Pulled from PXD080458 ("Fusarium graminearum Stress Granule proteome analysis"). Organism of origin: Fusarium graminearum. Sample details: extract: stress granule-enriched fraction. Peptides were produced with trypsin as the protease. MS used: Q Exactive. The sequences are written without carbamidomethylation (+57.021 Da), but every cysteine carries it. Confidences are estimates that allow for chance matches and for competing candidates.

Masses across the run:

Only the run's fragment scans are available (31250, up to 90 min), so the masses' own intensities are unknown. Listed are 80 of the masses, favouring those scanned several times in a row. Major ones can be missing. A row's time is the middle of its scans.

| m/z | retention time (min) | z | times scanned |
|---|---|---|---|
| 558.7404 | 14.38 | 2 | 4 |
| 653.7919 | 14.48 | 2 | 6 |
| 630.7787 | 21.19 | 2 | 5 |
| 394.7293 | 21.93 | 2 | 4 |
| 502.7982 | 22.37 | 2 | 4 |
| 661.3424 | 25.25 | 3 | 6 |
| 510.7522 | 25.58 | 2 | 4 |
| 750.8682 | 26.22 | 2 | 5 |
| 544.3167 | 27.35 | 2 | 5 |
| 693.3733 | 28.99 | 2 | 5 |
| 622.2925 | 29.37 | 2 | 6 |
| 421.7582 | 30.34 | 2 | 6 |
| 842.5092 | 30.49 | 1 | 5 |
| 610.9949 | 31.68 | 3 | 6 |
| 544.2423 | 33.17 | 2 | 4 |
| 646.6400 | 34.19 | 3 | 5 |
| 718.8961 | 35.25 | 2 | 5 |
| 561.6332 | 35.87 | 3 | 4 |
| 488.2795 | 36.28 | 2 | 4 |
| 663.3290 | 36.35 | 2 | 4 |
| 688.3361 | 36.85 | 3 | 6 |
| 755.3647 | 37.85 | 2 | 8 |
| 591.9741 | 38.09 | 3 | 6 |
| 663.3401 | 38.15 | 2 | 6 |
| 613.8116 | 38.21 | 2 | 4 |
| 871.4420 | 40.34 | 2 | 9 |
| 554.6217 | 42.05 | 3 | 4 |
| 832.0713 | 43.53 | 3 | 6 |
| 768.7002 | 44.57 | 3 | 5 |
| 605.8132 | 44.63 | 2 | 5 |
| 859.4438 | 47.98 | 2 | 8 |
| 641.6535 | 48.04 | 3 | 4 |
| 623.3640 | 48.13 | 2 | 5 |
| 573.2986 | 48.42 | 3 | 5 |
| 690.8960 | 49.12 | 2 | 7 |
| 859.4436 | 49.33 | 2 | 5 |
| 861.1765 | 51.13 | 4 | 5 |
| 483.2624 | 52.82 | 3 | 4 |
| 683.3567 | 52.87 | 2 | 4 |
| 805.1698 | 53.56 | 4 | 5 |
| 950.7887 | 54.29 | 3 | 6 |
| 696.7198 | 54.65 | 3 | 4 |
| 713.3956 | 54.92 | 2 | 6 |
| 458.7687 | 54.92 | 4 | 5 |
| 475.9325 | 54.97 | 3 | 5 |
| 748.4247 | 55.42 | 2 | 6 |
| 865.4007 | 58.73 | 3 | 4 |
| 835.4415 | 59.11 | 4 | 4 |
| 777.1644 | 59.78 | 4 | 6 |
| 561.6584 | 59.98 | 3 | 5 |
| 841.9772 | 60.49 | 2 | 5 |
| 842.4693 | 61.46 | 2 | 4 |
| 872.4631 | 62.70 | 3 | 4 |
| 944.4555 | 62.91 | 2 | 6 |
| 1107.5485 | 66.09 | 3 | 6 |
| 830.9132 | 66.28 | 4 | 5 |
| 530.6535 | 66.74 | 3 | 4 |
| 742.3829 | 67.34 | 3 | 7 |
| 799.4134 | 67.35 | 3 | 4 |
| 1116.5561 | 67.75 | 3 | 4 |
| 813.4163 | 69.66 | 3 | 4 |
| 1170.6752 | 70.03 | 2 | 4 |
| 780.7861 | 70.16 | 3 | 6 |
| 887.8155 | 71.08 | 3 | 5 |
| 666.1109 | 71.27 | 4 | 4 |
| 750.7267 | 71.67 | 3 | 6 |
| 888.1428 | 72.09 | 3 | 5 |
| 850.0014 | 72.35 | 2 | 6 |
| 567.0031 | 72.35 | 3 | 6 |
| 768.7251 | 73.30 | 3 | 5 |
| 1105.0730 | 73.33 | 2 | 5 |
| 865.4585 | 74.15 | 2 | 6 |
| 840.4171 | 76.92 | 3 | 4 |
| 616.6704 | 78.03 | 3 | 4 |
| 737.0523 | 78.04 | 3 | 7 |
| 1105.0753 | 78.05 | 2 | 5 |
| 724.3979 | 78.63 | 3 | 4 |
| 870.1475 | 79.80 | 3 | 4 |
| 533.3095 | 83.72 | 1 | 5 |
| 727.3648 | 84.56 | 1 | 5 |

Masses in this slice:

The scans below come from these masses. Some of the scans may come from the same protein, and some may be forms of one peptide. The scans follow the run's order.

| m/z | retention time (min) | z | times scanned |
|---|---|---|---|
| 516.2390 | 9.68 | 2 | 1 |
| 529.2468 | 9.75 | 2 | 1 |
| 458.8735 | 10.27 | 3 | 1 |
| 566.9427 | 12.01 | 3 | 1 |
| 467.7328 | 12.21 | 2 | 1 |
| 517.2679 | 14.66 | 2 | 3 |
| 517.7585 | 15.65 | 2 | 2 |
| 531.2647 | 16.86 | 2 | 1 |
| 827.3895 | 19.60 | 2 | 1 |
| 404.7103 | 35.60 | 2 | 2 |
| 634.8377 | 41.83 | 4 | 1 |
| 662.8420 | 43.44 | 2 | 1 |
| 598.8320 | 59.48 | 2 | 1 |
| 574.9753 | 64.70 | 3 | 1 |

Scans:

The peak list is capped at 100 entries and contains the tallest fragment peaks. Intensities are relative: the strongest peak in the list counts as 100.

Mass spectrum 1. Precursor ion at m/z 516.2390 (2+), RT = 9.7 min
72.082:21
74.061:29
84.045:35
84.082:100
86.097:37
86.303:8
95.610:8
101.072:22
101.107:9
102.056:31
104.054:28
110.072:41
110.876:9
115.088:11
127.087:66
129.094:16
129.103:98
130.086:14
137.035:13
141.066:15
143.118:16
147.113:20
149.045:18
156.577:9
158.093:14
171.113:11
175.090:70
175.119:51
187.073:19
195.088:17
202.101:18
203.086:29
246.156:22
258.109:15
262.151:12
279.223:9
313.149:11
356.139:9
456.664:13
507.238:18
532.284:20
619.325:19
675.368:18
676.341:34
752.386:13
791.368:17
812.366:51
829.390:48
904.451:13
Peptide call: AMH(ox)GSSAQAR (prob. 40%) or AM(ox)HGSSAQAR (prob. 30%) or something else (prob. 30%)
Protein: Sterol 24-C-methyltransferase ERG6A (FG02783.1, I1RGC4, Gibberella zeae), if the peptide is right
What each peak is for the leading candidate:
ion	m/z
y1	175.119
y2	246.156
y5	532.284
y6	619.325
y7	676.341
y8	829.390
b2	203.086
b3	356.139
y1-NH3	158.093
y8-NH3	812.366
a2	175.090
parent-H2O 2+	507.238
imm Q-NH3	84.045
imm Q	101.072
imm M	104.054
imm H	110.072

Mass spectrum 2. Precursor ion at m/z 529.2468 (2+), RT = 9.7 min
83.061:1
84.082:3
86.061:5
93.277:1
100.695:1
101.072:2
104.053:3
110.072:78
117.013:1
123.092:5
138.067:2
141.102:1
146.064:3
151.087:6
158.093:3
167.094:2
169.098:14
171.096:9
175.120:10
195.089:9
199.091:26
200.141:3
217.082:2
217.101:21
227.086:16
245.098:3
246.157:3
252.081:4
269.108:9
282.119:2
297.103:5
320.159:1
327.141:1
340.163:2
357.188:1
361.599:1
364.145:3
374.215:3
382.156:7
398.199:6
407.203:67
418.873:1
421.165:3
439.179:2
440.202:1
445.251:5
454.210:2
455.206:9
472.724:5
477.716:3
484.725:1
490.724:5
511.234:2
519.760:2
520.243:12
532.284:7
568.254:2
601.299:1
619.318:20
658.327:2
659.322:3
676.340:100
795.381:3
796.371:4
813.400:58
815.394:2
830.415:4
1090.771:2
Peptide call: (+26)-AM(ox)HGSSAQAR (prob. 85%) or something else (prob. 15%)
Protein: Sterol 24-C-methyltransferase ERG6A (FG02783.1, I1RGC4, Gibberella zeae)
What each peak is:
ion	m/z
y1	175.120
y2	246.157
y3	374.215
y4	445.251
y5	532.284
y6	619.318
y7	676.340
y8	813.400
y8 2+	407.203
b2	245.098
b3	382.156
b4	439.179
y1-NH3	158.093
y3-NH3	357.188
y7-H2O	658.327
y8-H2O	795.381
y8-NH3	796.371
y8-H2O 2+	398.199
b2-H2O	227.086
b3-H2O	364.145
b4-H2O	421.165
a2	217.101
parent-H2O 2+	520.243
internal-HG-CO	167.094
internal-HG	195.089
internal-HGS	282.119
imm Q	101.072
imm M	104.053
imm H	110.072

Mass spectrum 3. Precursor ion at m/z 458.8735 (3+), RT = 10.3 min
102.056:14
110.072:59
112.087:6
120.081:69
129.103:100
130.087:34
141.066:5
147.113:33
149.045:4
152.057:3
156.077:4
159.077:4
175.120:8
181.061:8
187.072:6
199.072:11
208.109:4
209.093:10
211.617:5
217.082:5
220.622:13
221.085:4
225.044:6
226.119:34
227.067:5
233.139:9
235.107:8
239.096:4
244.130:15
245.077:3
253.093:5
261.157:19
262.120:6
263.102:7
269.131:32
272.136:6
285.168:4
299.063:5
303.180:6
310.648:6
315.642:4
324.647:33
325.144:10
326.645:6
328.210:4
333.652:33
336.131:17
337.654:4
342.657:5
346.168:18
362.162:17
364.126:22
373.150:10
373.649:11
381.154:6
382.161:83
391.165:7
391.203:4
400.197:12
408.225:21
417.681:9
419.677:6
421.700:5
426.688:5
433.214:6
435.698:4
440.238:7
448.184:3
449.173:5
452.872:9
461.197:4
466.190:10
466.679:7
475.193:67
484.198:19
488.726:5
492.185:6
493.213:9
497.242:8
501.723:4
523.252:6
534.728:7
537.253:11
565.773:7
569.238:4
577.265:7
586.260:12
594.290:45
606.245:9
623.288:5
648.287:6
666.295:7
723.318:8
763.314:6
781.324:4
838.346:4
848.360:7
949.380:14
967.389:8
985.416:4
Peptide call: EDHQRDADFNK (prob. 99%)
Protein: Sterol 24-C-methyltransferase ERG6A (FG02783.1, I1RGC4, Gibberella zeae)
What each peak is:
ion	m/z
y1	147.113
y2	261.157
y3	408.225
y4	523.252
y5	594.290
y7 2+	433.214
y8 2+	497.242
y9 2+	565.773
y10 2+	623.288
b2	245.077
b5	666.295
b5 2+	333.652
b6	781.324
b6 2+	391.165
b7 2+	426.688
b8	967.389
b8 2+	484.198
y1-H2O	129.103
y1-NH3	130.087
y2-NH3	244.130
y3-NH3	391.203
y5-NH3	577.265
y8-NH3 2+	488.726
b2-H2O	227.067
b3-H2O	364.126
b4-H2O	492.185
b5-H2O	648.287
b5-H2O 2+	324.647
b6-H2O	763.314
b6-H2O 2+	382.161
b7-H2O 2+	417.681
b8-H2O	949.380
b8-H2O 2+	475.193
b10-NH3 2+	606.245
a1	102.056
a2	217.082
parent-H2O 3+	452.872
internal-DA-CO	159.077
internal-DA	187.072
internal-DF-CO	235.107
internal-DH	253.093
internal-FN	262.120
internal-DF	263.102
internal-RD	272.136
internal-QR	285.168
internal-DHQ	381.154
internal-QRD	400.197
internal-ADFN	448.184
internal-DHQR	537.253
imm H	110.072
imm R-NH3	112.087
imm F	120.081

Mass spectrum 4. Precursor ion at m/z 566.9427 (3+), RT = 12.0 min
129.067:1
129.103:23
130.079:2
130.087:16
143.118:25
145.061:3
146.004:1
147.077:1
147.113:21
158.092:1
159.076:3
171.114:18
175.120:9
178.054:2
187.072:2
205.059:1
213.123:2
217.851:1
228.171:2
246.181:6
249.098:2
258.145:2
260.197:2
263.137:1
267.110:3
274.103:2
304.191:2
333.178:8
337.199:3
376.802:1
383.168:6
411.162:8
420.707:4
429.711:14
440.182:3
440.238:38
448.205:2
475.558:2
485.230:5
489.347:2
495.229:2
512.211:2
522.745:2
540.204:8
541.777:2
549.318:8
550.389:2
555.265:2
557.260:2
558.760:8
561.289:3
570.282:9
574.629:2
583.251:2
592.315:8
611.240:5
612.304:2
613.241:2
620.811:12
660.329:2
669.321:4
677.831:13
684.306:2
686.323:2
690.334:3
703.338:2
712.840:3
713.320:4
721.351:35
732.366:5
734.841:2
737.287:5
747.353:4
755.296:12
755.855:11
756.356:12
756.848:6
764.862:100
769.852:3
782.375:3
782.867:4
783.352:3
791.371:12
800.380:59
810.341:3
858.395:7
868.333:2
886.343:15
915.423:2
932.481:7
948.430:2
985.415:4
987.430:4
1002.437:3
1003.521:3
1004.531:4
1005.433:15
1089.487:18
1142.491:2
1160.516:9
Peptide call: VASSNTGLEREDHQR (prob. 99%)
Protein: Sterol 24-C-methyltransferase ERG6A (FG02783.1, I1RGC4, Gibberella zeae)
What each peak is:
ion	m/z
y1	175.120
y3	440.238
y4	555.265
y5	684.306
y6 2+	420.707
y7 2+	485.230
y8 2+	541.777
y9 2+	570.282
y10 2+	620.811
y11 2+	677.831
y12 2+	721.351
y13 2+	764.862
y14 2+	800.380
b2	171.114
b3	258.145
y1-NH3	158.092
y11-NH3 2+	669.321
y12-NH3 2+	712.840
y13-H2O 2+	755.855
y13-NH3 2+	756.356
y14-H2O 2+	791.371
a2	143.118
internal-AS	159.076

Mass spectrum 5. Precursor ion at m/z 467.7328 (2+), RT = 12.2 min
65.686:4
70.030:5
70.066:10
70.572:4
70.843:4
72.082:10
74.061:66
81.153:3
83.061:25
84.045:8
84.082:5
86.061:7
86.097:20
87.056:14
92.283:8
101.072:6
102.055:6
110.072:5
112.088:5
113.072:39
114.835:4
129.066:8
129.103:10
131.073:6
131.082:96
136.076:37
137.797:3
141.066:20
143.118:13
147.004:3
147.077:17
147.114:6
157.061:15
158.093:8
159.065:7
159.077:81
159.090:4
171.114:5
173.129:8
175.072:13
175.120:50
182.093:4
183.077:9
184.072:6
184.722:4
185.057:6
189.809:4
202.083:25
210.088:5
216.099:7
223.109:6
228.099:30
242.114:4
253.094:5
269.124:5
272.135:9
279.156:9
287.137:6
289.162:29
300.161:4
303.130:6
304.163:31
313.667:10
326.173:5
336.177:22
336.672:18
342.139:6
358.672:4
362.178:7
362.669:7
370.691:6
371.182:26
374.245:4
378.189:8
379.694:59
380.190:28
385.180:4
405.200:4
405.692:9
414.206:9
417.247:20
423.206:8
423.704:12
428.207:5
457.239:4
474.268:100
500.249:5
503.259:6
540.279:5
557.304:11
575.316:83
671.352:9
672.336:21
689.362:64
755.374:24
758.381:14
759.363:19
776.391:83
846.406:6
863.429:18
Peptide call: ASSNTGLER (prob. 99%)
Protein: Sterol 24-C-methyltransferase ERG6A (FG02783.1, I1RGC4, Gibberella zeae)
What each peak is:
ion	m/z
y1	175.120
y2	304.163
y3	417.247
y4	474.268
y5	575.316
y6	689.362
y7	776.391
y8	863.429
b2	159.077
y1-NH3	158.093
y2-NH3	287.137
y4-NH3	457.239
y5-H2O	557.304
y5-H2O 2+	279.156
y6-H2O	671.352
y6-NH3	672.336
y6-H2O 2+	336.177
y6-NH3 2+	336.672
y7-H2O	758.381
y7-NH3	759.363
y7-H2O 2+	379.694
y7-NH3 2+	380.190
y8-NH3	846.406
y8-H2O 2+	423.206
y8-NH3 2+	423.704
b2-H2O	141.066
b3-H2O	228.099
b4-H2O	342.139
a2	131.082
internal-GL-CO	143.118
internal-SS-CO	147.077
internal-SS-H2O	157.061
internal-GL	171.114
internal-SS	175.072
internal-SN-H2O	184.072
internal-SN	202.083
internal-NT	216.099
internal-SNT	303.130
imm T	74.061
imm E-H2O	84.045
imm L/I	86.097
imm N	87.056
imm E	102.055
imm R-NH3	112.088

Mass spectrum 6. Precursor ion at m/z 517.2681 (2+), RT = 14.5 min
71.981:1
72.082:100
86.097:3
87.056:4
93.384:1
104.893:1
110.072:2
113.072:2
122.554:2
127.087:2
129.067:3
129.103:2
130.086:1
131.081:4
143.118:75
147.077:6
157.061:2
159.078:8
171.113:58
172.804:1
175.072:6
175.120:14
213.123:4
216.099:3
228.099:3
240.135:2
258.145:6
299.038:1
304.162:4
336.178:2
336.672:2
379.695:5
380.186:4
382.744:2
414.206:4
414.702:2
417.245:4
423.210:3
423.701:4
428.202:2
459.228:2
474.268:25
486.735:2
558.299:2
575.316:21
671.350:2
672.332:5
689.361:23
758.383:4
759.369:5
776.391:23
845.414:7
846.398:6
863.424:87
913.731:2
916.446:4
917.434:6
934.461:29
Compared with scan 5, the neutral mass is about 99.07 Da heavier. Recurring here: scan 5's y1, y2, y3, y4, y5, y6, y7 and y8. Moved by the same mass: scan 5's b2 to 258.145 (b3 here).
Peptide call: VASSNTGLER (prob. 99%)
Protein: Sterol 24-C-methyltransferase ERG6A (FG02783.1, I1RGC4, Gibberella zeae)
What each peak is:
ion	m/z
y1	175.120
y2	304.162
y3	417.245
y4	474.268
y5	575.316
y6	689.361
y7	776.391
y8	863.424
y9	934.461
b2	171.113
b3	258.145
y6-H2O	671.350
y6-NH3	672.332
y6-H2O 2+	336.178
y6-NH3 2+	336.672
y7-H2O	758.383
y7-NH3	759.369
y7-H2O 2+	379.695
y7-NH3 2+	380.186
y8-H2O	845.414
y8-NH3	846.398
y8-H2O 2+	423.210
y8-NH3 2+	423.701
y9-H2O	916.446
y9-NH3	917.434
b3-H2O	240.135
a2	143.118
internal-AS-CO	131.081
internal-SS-CO	147.077
internal-SS-H2O	157.061
internal-AS	159.078
internal-SS	175.072
internal-NT	216.099
imm V	72.082
imm L/I	86.097
imm N	87.056

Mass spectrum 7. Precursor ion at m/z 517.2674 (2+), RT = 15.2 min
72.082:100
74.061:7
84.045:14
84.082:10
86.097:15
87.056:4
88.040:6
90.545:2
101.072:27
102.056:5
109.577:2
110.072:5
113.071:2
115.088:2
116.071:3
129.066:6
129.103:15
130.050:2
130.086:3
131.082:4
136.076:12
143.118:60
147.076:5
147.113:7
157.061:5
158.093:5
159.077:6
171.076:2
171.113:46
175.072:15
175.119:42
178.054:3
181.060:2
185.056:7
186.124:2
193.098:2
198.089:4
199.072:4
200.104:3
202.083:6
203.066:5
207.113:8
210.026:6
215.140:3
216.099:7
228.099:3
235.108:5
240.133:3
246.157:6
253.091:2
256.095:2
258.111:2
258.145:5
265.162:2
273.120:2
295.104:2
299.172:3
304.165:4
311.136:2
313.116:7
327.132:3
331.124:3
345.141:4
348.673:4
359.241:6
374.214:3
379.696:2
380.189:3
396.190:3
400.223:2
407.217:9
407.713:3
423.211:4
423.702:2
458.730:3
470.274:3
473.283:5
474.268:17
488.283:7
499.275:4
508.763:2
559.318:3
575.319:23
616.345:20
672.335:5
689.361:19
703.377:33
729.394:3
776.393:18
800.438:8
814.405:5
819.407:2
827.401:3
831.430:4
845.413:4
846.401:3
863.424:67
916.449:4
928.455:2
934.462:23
Same precursor as scan 6. The peaks in common include scan 6's y1, y2, y4, y5, y6, y7, y8 and y9.
Peptide call: VASSNTGLER (prob. 99%)
Protein: Sterol 24-C-methyltransferase ERG6A (FG02783.1, I1RGC4, Gibberella zeae)
What each peak is:
ion	m/z
y1	175.119
y2	304.165
y4	474.268
y5	575.319
y6	689.361
y7	776.393
y8	863.424
y9	934.462
b2	171.113
b3	258.145
y1-NH3	158.093
y3-NH3	400.223
y6-NH3	672.335
y7-H2O 2+	379.696
y7-NH3 2+	380.189
y8-H2O	845.413
y8-NH3	846.401
y8-H2O 2+	423.211
y8-NH3 2+	423.702
y9-H2O	916.449
y9-H2O 2+	458.730
b3-H2O	240.133
a2	143.118
internal-AS-CO	131.082
internal-SS-CO	147.076
internal-SS-H2O	157.061
internal-AS	159.077
internal-SS	175.072
internal-NT-H2O	198.089
internal-SN	202.083
internal-NT	216.099
internal-NTG	273.120
imm V	72.082
imm T	74.061
imm E-H2O	84.045
imm L/I	86.097
imm N	87.056
imm E	102.056

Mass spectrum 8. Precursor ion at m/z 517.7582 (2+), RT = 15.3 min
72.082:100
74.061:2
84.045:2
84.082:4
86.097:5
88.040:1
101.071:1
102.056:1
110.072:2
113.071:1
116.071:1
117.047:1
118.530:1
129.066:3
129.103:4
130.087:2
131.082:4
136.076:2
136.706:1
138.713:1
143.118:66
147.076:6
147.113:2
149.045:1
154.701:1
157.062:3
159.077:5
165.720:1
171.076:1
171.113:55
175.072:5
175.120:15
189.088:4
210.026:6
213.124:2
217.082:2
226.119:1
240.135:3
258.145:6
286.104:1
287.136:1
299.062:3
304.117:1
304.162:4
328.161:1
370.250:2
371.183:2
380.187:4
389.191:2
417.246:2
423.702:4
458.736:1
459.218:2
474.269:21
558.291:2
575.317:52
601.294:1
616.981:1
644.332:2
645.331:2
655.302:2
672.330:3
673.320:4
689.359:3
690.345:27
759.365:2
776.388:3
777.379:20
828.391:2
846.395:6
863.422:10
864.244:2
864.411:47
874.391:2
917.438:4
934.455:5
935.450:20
Relative to scan 6, the neutral mass is about 0.98 Da heavier. Recurring here: that scan's b2, b3, y1, y2, y3, y4 and y5. Shifted by that mass: that scan's y6 to 690.345, y7 to 777.379, y8 to 864.411, y9 to 935.450.
Peptide call: VASSN(deam)TGLER (prob. 99%)
Protein: Sterol 24-C-methyltransferase ERG6A (FG02783.1, I1RGC4, Gibberella zeae)
What each peak is:
ion	m/z
y1	175.120
y2	304.162
y3	417.246
y4	474.269
y5	575.317
y6	690.345
y7	777.379
y7 2+	389.191
y8	864.411
y9	935.450
b2	171.113
b3	258.145
y2-NH3	287.136
y5-NH3	558.291
y6-H2O	672.330
y6-NH3	673.320
y7-H2O	759.365
y7-H2O 2+	380.187
y8-H2O	846.395
y8-H2O 2+	423.702
y9-H2O	917.438
y9-H2O 2+	459.218
b3-H2O	240.135
a2	143.118
internal-AS-CO	131.082
internal-SS-CO	147.076
internal-SS-H2O	157.062
internal-AS	159.077
internal-SS	175.072
internal-N(deam)T-CO	189.088
internal-N(deam)T	217.082
internal-SN(deam)T-H2O	286.104
internal-SN(deam)T	304.117
imm V	72.082
imm T	74.061
imm E-H2O	84.045
imm L/I	86.097
imm E	102.056

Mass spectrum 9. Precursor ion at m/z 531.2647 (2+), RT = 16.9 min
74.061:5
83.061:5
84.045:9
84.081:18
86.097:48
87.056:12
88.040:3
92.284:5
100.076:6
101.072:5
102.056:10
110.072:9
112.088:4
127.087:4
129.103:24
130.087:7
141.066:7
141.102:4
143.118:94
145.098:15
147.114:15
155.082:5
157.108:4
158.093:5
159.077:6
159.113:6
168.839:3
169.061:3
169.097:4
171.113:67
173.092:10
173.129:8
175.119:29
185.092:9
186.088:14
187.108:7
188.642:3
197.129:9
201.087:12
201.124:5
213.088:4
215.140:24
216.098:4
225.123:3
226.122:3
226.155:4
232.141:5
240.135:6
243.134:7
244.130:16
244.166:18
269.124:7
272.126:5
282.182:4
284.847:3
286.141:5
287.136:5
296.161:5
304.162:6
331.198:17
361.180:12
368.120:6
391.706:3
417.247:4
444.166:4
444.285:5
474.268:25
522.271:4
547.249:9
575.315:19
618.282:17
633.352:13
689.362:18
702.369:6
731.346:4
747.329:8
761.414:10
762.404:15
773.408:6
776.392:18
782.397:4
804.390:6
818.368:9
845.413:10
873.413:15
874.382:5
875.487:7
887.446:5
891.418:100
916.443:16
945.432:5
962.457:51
Compared with scan 6, the neutral mass is about 27.99 Da heavier. Shared peaks include scan 6's b2, y1, y2, y3, y4, y5, y6 and y7. Moved by the same mass: that scan's b3 to 286.141, y8 to 891.418, y9 to 962.457.
Peptide call: VAS(fo)SNTGLER (prob. 65%) or VASS(fo)NTGLER (prob. 25%)
Protein: Sterol 24-C-methyltransferase ERG6A (FG02783.1, I1RGC4, Gibberella zeae)
What each peak is for the leading candidate:
ion	m/z
y1	175.119
y2	304.162
y3	417.247
y4	474.268
y5	575.315
y6	689.362
y7	776.392
y8	891.418
y9	962.457
b2	171.113
b3	286.141
y1-H2O	157.108
y1-NH3	158.093
y2-NH3	287.136
y8-H2O	873.413
y9-NH3	945.432
a2	143.118
internal-TG-H2O	141.066
internal-TG	159.077
internal-LE-CO	215.140
internal-NT	216.098
internal-LE-H2O	225.123
internal-LE	243.134
imm T	74.061
imm E-H2O	84.045
imm L/I	86.097
imm N	87.056
imm E	102.056
imm R-NH3	112.088

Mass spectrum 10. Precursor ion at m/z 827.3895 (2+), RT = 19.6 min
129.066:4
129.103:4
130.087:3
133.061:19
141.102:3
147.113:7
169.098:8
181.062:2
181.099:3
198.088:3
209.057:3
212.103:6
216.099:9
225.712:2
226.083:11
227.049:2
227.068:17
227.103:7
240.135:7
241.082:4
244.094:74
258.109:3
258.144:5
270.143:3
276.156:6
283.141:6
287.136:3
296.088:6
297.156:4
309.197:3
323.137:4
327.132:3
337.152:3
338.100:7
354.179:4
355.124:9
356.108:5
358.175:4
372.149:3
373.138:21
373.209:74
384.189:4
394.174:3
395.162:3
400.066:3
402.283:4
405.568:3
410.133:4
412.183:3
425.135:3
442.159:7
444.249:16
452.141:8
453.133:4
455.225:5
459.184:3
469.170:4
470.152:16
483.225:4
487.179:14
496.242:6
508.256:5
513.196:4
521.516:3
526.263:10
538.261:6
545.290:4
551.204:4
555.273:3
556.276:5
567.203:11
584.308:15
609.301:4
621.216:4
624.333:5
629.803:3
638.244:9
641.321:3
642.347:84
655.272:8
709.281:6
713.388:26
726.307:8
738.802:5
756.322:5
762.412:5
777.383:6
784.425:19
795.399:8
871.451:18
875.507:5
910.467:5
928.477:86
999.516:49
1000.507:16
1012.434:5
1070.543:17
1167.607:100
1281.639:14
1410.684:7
Peptide call: DQENPAAGSAAPTAPEK (prob. 99%)
Protein: HORMA domain-containing protein (FUG_LOCUS477493, A0A4E9EK98, Gibberella zeae)
What each peak is:
ion	m/z
y1	147.113
y2	276.156
y3	373.209
y4	444.249
y5	545.290
y6	642.347
y7	713.388
y8	784.425
y9	871.451
y10	928.477
y11	999.516
y12	1070.543
y13	1167.607
y13 2+	584.308
y14	1281.639
y14 2+	641.321
y15	1410.684
b2	244.094
b3	373.138
b4	487.179
b6	655.272
b7	726.307
b11	1012.434
y1-H2O	129.103
y1-NH3	130.087
y2-H2O	258.144
y6-H2O	624.333
y10-H2O	910.467
b2-H2O	226.083
b2-NH3	227.068
b3-H2O	355.124
b3-NH3	356.108
b4-H2O	469.170
b4-NH3	470.152
b5-NH3	567.203
b6-NH3	638.244
b7-NH3	709.281
a2	216.099
a4	459.184
internal-AG	129.066
internal-PA-CO	141.102
internal-PA	169.098
internal-NP	212.103
internal-PE	227.103
internal-PAA	240.135
internal-QE	258.109
internal-APT	270.143
internal-NPA	283.141
internal-AAGS	287.136
internal-PAAG	297.156
internal-NPAA	354.179
internal-QEN	372.149
internal-PAAGS	384.189
internal-ENPA	412.183
internal-PAAGSA	455.225
internal-PTAPE	496.242

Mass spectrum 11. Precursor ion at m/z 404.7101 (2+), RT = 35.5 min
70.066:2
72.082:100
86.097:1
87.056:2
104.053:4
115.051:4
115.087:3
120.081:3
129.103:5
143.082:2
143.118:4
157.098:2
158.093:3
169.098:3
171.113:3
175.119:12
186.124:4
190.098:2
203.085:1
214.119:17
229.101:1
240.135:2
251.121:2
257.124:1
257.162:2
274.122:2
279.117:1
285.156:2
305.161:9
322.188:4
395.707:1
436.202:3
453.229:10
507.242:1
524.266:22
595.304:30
Peptide call: GGVAAMFR (prob. 99%)
Protein: Sterol 24-C-methyltransferase ERG6A (FG02783.1, I1RGC4, Gibberella zeae)
What each peak is:
ion	m/z
y1	175.119
y2	322.188
y3	453.229
y4	524.266
y5	595.304
b2	115.051
b3	214.119
b4	285.156
y1-NH3	158.093
y2-NH3	305.161
y3-NH3	436.202
y4-NH3	507.242
a2	87.056
a3	186.124
a4	257.162
parent-H2O 2+	395.707
internal-AA-CO	115.087
internal-GV-CO	129.103
internal-AA	143.082
internal-VA-CO	143.118
internal-GV	157.098
internal-VA	171.113
internal-AM	203.085
internal-MF-CO	251.121
internal-AAM	274.122
internal-MF	279.117
imm V	72.082
imm M	104.053
imm F	120.081

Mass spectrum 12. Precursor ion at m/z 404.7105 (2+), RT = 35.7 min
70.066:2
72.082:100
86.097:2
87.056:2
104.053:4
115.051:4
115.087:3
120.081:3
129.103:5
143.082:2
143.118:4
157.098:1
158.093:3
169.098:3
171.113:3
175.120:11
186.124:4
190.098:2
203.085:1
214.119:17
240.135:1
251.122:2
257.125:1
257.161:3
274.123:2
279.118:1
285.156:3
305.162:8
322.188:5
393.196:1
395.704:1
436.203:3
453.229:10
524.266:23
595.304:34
Same precursor as scan 11 and at about the same time. The peaks in common include that scan's b2, b3, b4, y1, y2, y3, y4 and y5.
Peptide call: GGVAAMFR (prob. 99%)
Protein: Sterol 24-C-methyltransferase ERG6A (FG02783.1, I1RGC4, Gibberella zeae)
What each peak is:
ion	m/z
y1	175.120
y2	322.188
y3	453.229
y4	524.266
y5	595.304
b2	115.051
b3	214.119
b4	285.156
y1-NH3	158.093
y2-NH3	305.162
y3-NH3	436.203
a2	87.056
a3	186.124
a4	257.161
parent-H2O 2+	395.704
internal-AA-CO	115.087
internal-GV-CO	129.103
internal-AA	143.082
internal-VA-CO	143.118
internal-GV	157.098
internal-VA	171.113
internal-AM	203.085
internal-MF-CO	251.122
internal-AAM	274.123
internal-MF	279.118
imm V	72.082
imm M	104.053
imm F	120.081

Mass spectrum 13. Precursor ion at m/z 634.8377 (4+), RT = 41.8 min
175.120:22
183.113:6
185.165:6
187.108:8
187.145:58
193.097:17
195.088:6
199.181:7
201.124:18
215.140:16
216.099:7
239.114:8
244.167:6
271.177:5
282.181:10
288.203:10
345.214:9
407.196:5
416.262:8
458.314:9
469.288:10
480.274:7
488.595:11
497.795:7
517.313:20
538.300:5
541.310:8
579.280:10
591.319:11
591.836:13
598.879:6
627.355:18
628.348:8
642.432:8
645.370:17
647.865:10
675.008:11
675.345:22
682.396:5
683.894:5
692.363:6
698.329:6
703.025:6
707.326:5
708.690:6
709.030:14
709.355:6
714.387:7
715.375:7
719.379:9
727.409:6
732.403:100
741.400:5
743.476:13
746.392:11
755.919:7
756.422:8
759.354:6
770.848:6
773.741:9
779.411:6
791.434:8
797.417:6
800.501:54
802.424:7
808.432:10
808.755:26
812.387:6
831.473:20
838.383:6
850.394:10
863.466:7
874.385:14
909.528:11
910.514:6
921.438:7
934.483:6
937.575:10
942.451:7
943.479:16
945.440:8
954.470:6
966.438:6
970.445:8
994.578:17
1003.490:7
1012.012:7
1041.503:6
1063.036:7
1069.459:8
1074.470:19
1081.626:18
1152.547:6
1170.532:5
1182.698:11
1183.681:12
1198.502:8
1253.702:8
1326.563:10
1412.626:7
Peptide call: ISVLTHCNTGSLATSGHGTALGIIR (prob. 99%)
Protein: Methylthioribose-1-phosphate isomerase (MRI1, A0A4U9EZL0, Gibberella zeae)
What each peak is:
ion	m/z
y1	175.120
y2	288.203
y4	458.314
y6	642.432
y7	743.476
y8	800.501
y9	937.575
y9 2+	469.288
y10	994.578
y10 2+	497.795
y11	1081.626
y11 2+	541.310
y12 2+	591.836
y13	1253.702
y13 2+	627.355
y14 2+	683.894
y15 2+	727.409
y16 2+	755.919
y18 2+	863.466
y19 2+	943.479
y20 2+	1012.012
y20 3+	675.008
y21 3+	708.690
y22 3+	746.392
y23 3+	779.411
y24 3+	808.432
b2	201.124
y2-NH3	271.177
y19-H2O 2+	934.483
y20-NH3 2+	1003.490
b2-H2O	183.113
b3-H2O	282.181
b11-H2O	1152.547
y20 3+ isotope	675.345
y21 3+ isotope	709.030
y16 2+ isotope	756.422

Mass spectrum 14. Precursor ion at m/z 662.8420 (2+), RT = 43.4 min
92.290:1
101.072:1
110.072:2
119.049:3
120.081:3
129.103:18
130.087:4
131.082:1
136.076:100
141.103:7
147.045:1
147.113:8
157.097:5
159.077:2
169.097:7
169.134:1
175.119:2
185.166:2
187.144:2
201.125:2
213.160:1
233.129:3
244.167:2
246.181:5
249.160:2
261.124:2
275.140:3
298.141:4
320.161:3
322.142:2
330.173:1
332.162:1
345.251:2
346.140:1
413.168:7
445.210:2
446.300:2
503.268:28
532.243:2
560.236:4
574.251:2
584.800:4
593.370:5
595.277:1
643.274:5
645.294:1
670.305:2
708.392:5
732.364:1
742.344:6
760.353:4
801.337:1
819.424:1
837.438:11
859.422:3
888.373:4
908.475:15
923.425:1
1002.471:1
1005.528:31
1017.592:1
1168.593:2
Peptide call: GVYPAEDFTVVK (prob. 99%)
Protein: HORMA domain-containing protein (FUG_LOCUS477493, A0A4E9EK98, Gibberella zeae)
What each peak is:
ion	m/z
y1	147.113
y2	246.181
y3	345.251
y4	446.300
y5	593.370
y6	708.392
y7	837.438
y8	908.475
y9	1005.528
y9 2+	503.268
y10	1168.593
y10 2+	584.800
b2	157.097
b3	320.161
y1-NH3	130.087
y7-H2O	819.424
a2	129.103
internal-PA-CO	141.103
internal-PA	169.097
internal-TV	201.125
internal-YP-CO	233.129
internal-YP	261.124
internal-PAE	298.141
internal-YPA	332.162
internal-PAED	413.168
internal-PAEDF	560.236
imm F	120.081
imm Y	136.076

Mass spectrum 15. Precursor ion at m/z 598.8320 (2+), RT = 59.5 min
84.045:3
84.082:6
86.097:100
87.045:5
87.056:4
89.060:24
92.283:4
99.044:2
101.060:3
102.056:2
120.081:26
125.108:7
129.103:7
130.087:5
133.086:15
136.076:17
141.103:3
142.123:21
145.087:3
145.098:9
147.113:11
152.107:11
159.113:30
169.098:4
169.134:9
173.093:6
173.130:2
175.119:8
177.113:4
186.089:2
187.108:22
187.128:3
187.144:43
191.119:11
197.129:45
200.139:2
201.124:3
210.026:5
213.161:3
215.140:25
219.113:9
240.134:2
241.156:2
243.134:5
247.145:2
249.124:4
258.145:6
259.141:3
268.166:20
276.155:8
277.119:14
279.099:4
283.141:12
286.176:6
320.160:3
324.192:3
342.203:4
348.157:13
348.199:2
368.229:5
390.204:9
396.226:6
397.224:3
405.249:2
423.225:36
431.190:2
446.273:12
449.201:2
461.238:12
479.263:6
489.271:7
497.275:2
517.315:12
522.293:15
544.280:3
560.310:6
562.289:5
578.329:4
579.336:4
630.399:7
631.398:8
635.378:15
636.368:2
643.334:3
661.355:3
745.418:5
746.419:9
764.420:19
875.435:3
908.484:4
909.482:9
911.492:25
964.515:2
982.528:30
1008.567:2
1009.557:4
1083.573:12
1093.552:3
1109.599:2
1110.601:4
Peptide call: LTAFELVFEK (prob. 99%)
Protein: Methylthioribose-1-phosphate isomerase (MRI1, A0A4U9EZL0, Gibberella zeae)
What each peak is:
ion	m/z
y1	147.113
y2	276.155
y3	423.225
y4	522.293
y5	635.378
y6	764.420
y7	911.492
y8	982.528
y9	1083.573
b2	215.140
b3	286.176
b5	562.289
y1-H2O	129.103
y1-NH3	130.087
y2-H2O	258.145
y8-H2O	964.515
b2-H2O	197.129
b3-H2O	268.166
b5-H2O	544.280
a2	187.144
internal-TA-CO	145.098
internal-TA	173.093
internal-AF-CO	191.119
internal-LV	213.161
internal-AF	219.113
internal-EL	243.134
internal-VF	247.145
internal-FE-CO	249.124
internal-FE	277.119
internal-TAF	320.160
internal-ELV-H2O	324.192
internal-ELV	342.203
internal-AFE	348.157
internal-FEL	390.204
internal-TAFE	449.201
internal-AFEL	461.238
internal-FELV	489.271
imm E-H2O	84.045
imm K-NH3	84.082
imm L/I	86.097
imm E	102.056
imm F	120.081

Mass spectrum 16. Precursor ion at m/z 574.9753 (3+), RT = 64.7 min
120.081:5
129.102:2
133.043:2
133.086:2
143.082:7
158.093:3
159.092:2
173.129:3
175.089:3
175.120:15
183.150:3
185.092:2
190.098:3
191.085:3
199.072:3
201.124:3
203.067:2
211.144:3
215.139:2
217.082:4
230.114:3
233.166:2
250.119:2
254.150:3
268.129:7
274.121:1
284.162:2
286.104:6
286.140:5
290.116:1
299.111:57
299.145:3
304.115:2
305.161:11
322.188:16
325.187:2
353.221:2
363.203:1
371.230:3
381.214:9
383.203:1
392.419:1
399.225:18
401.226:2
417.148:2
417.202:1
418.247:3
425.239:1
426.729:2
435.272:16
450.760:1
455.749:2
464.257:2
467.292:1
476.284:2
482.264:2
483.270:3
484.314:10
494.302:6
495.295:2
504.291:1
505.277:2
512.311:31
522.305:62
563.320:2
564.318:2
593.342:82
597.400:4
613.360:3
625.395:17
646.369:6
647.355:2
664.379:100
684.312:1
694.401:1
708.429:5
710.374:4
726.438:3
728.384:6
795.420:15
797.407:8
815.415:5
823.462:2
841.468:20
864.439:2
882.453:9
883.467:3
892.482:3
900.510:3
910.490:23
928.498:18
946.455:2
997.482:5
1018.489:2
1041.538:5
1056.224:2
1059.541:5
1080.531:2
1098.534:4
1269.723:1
Peptide call: IPSTLITDSMAASLFR (prob. 99%)
Protein: Methylthioribose-1-phosphate isomerase (MRI1, A0A4U9EZL0, Gibberella zeae)
What each peak is:
ion	m/z
y1	175.120
y2	322.188
y3	435.272
y4	522.305
y5	593.342
y6	664.379
y7	795.420
y8	882.453
y9	997.482
y10	1098.534
b2	211.144
b4	399.225
b5	512.311
b6	625.395
b7	726.438
b8	841.468
b9	928.498
b10	1059.541
y1-NH3	158.093
y2-NH3	305.161
y3-NH3	418.247
y4-H2O	504.291
y4-NH3	505.277
y6-H2O	646.369
y6-NH3	647.355
y8-H2O	864.439
b4-H2O	381.214
b5-H2O	494.302
b7-H2O	708.429
b8-H2O	823.462
b9-H2O	910.490
b10-H2O	1041.538
a2	183.150
a4	371.230
a5	484.314
a6	597.400
a9	900.510
internal-AA	143.082
internal-SL-CO	173.129
internal-PS	185.092
internal-TD-H2O	199.072
internal-SL	201.124
internal-DS	203.067
internal-TL	215.139
internal-TD	217.082
internal-AAS	230.114
internal-PST-H2O	268.129
internal-MAA	274.121
internal-TDS-H2O	286.104
internal-PST	286.140
internal-SMA	290.116
internal-TDS	304.115
internal-PSTLIT	613.360
imm F	120.081

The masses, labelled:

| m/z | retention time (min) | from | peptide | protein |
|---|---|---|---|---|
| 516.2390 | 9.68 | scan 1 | AMH(ox)GSSAQAR (only a guess) | FG02783.1, if the peptide is right |
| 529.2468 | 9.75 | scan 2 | (+26)-AM(ox)HGSSAQAR | FG02783.1 |
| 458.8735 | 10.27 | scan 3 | EDHQRDADFNK | FG02783.1 |
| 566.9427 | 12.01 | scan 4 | VASSNTGLEREDHQR | FG02783.1 |
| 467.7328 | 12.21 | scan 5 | ASSNTGLER | FG02783.1 |
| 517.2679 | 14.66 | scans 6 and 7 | VASSNTGLER | FG02783.1 |
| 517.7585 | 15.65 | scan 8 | VASSN(deam)TGLER | FG02783.1 |
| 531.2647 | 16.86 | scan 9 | VAS(fo)SNTGLER (site uncertain) | FG02783.1 |
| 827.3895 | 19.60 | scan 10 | DQENPAAGSAAPTAPEK | HORMA domain-containing protein (A0A4E9EK98) |
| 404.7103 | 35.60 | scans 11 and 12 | GGVAAMFR | FG02783.1 |
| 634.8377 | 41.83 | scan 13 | ISVLTHCNTGSLATSGHGTALGIIR | MRI1 |
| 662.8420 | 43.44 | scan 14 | GVYPAEDFTVVK | HORMA domain-containing protein (A0A4E9EK98) |
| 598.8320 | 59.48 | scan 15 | LTAFELVFEK | MRI1 |
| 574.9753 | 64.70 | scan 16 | IPSTLITDSMAASLFR | MRI1 |

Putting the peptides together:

- Scans 2, 3, 4, 5, 6, 7, 8, 9, 11 and 12: 6 peptides of Sterol 24-C-methyltransferase ERG6A (FG02783.1, I1RGC4, Gibberella zeae). These scans cover residues 2-40 of its 381 residues. Scan 1 may belong here too.
- Scans 10 and 14: 2 peptides of HORMA domain-containing protein (FUG_LOCUS477493, A0A4E9EK98, Gibberella zeae). These scans cover residues 418-429 and 504-520 of its 604 residues.
- Scans 13, 15 and 16: 3 peptides of Methylthioribose-1-phosphate isomerase (MRI1, A0A4U9EZL0, Gibberella zeae). These scans cover residues 166-190 and 215-240 of its 391 residues.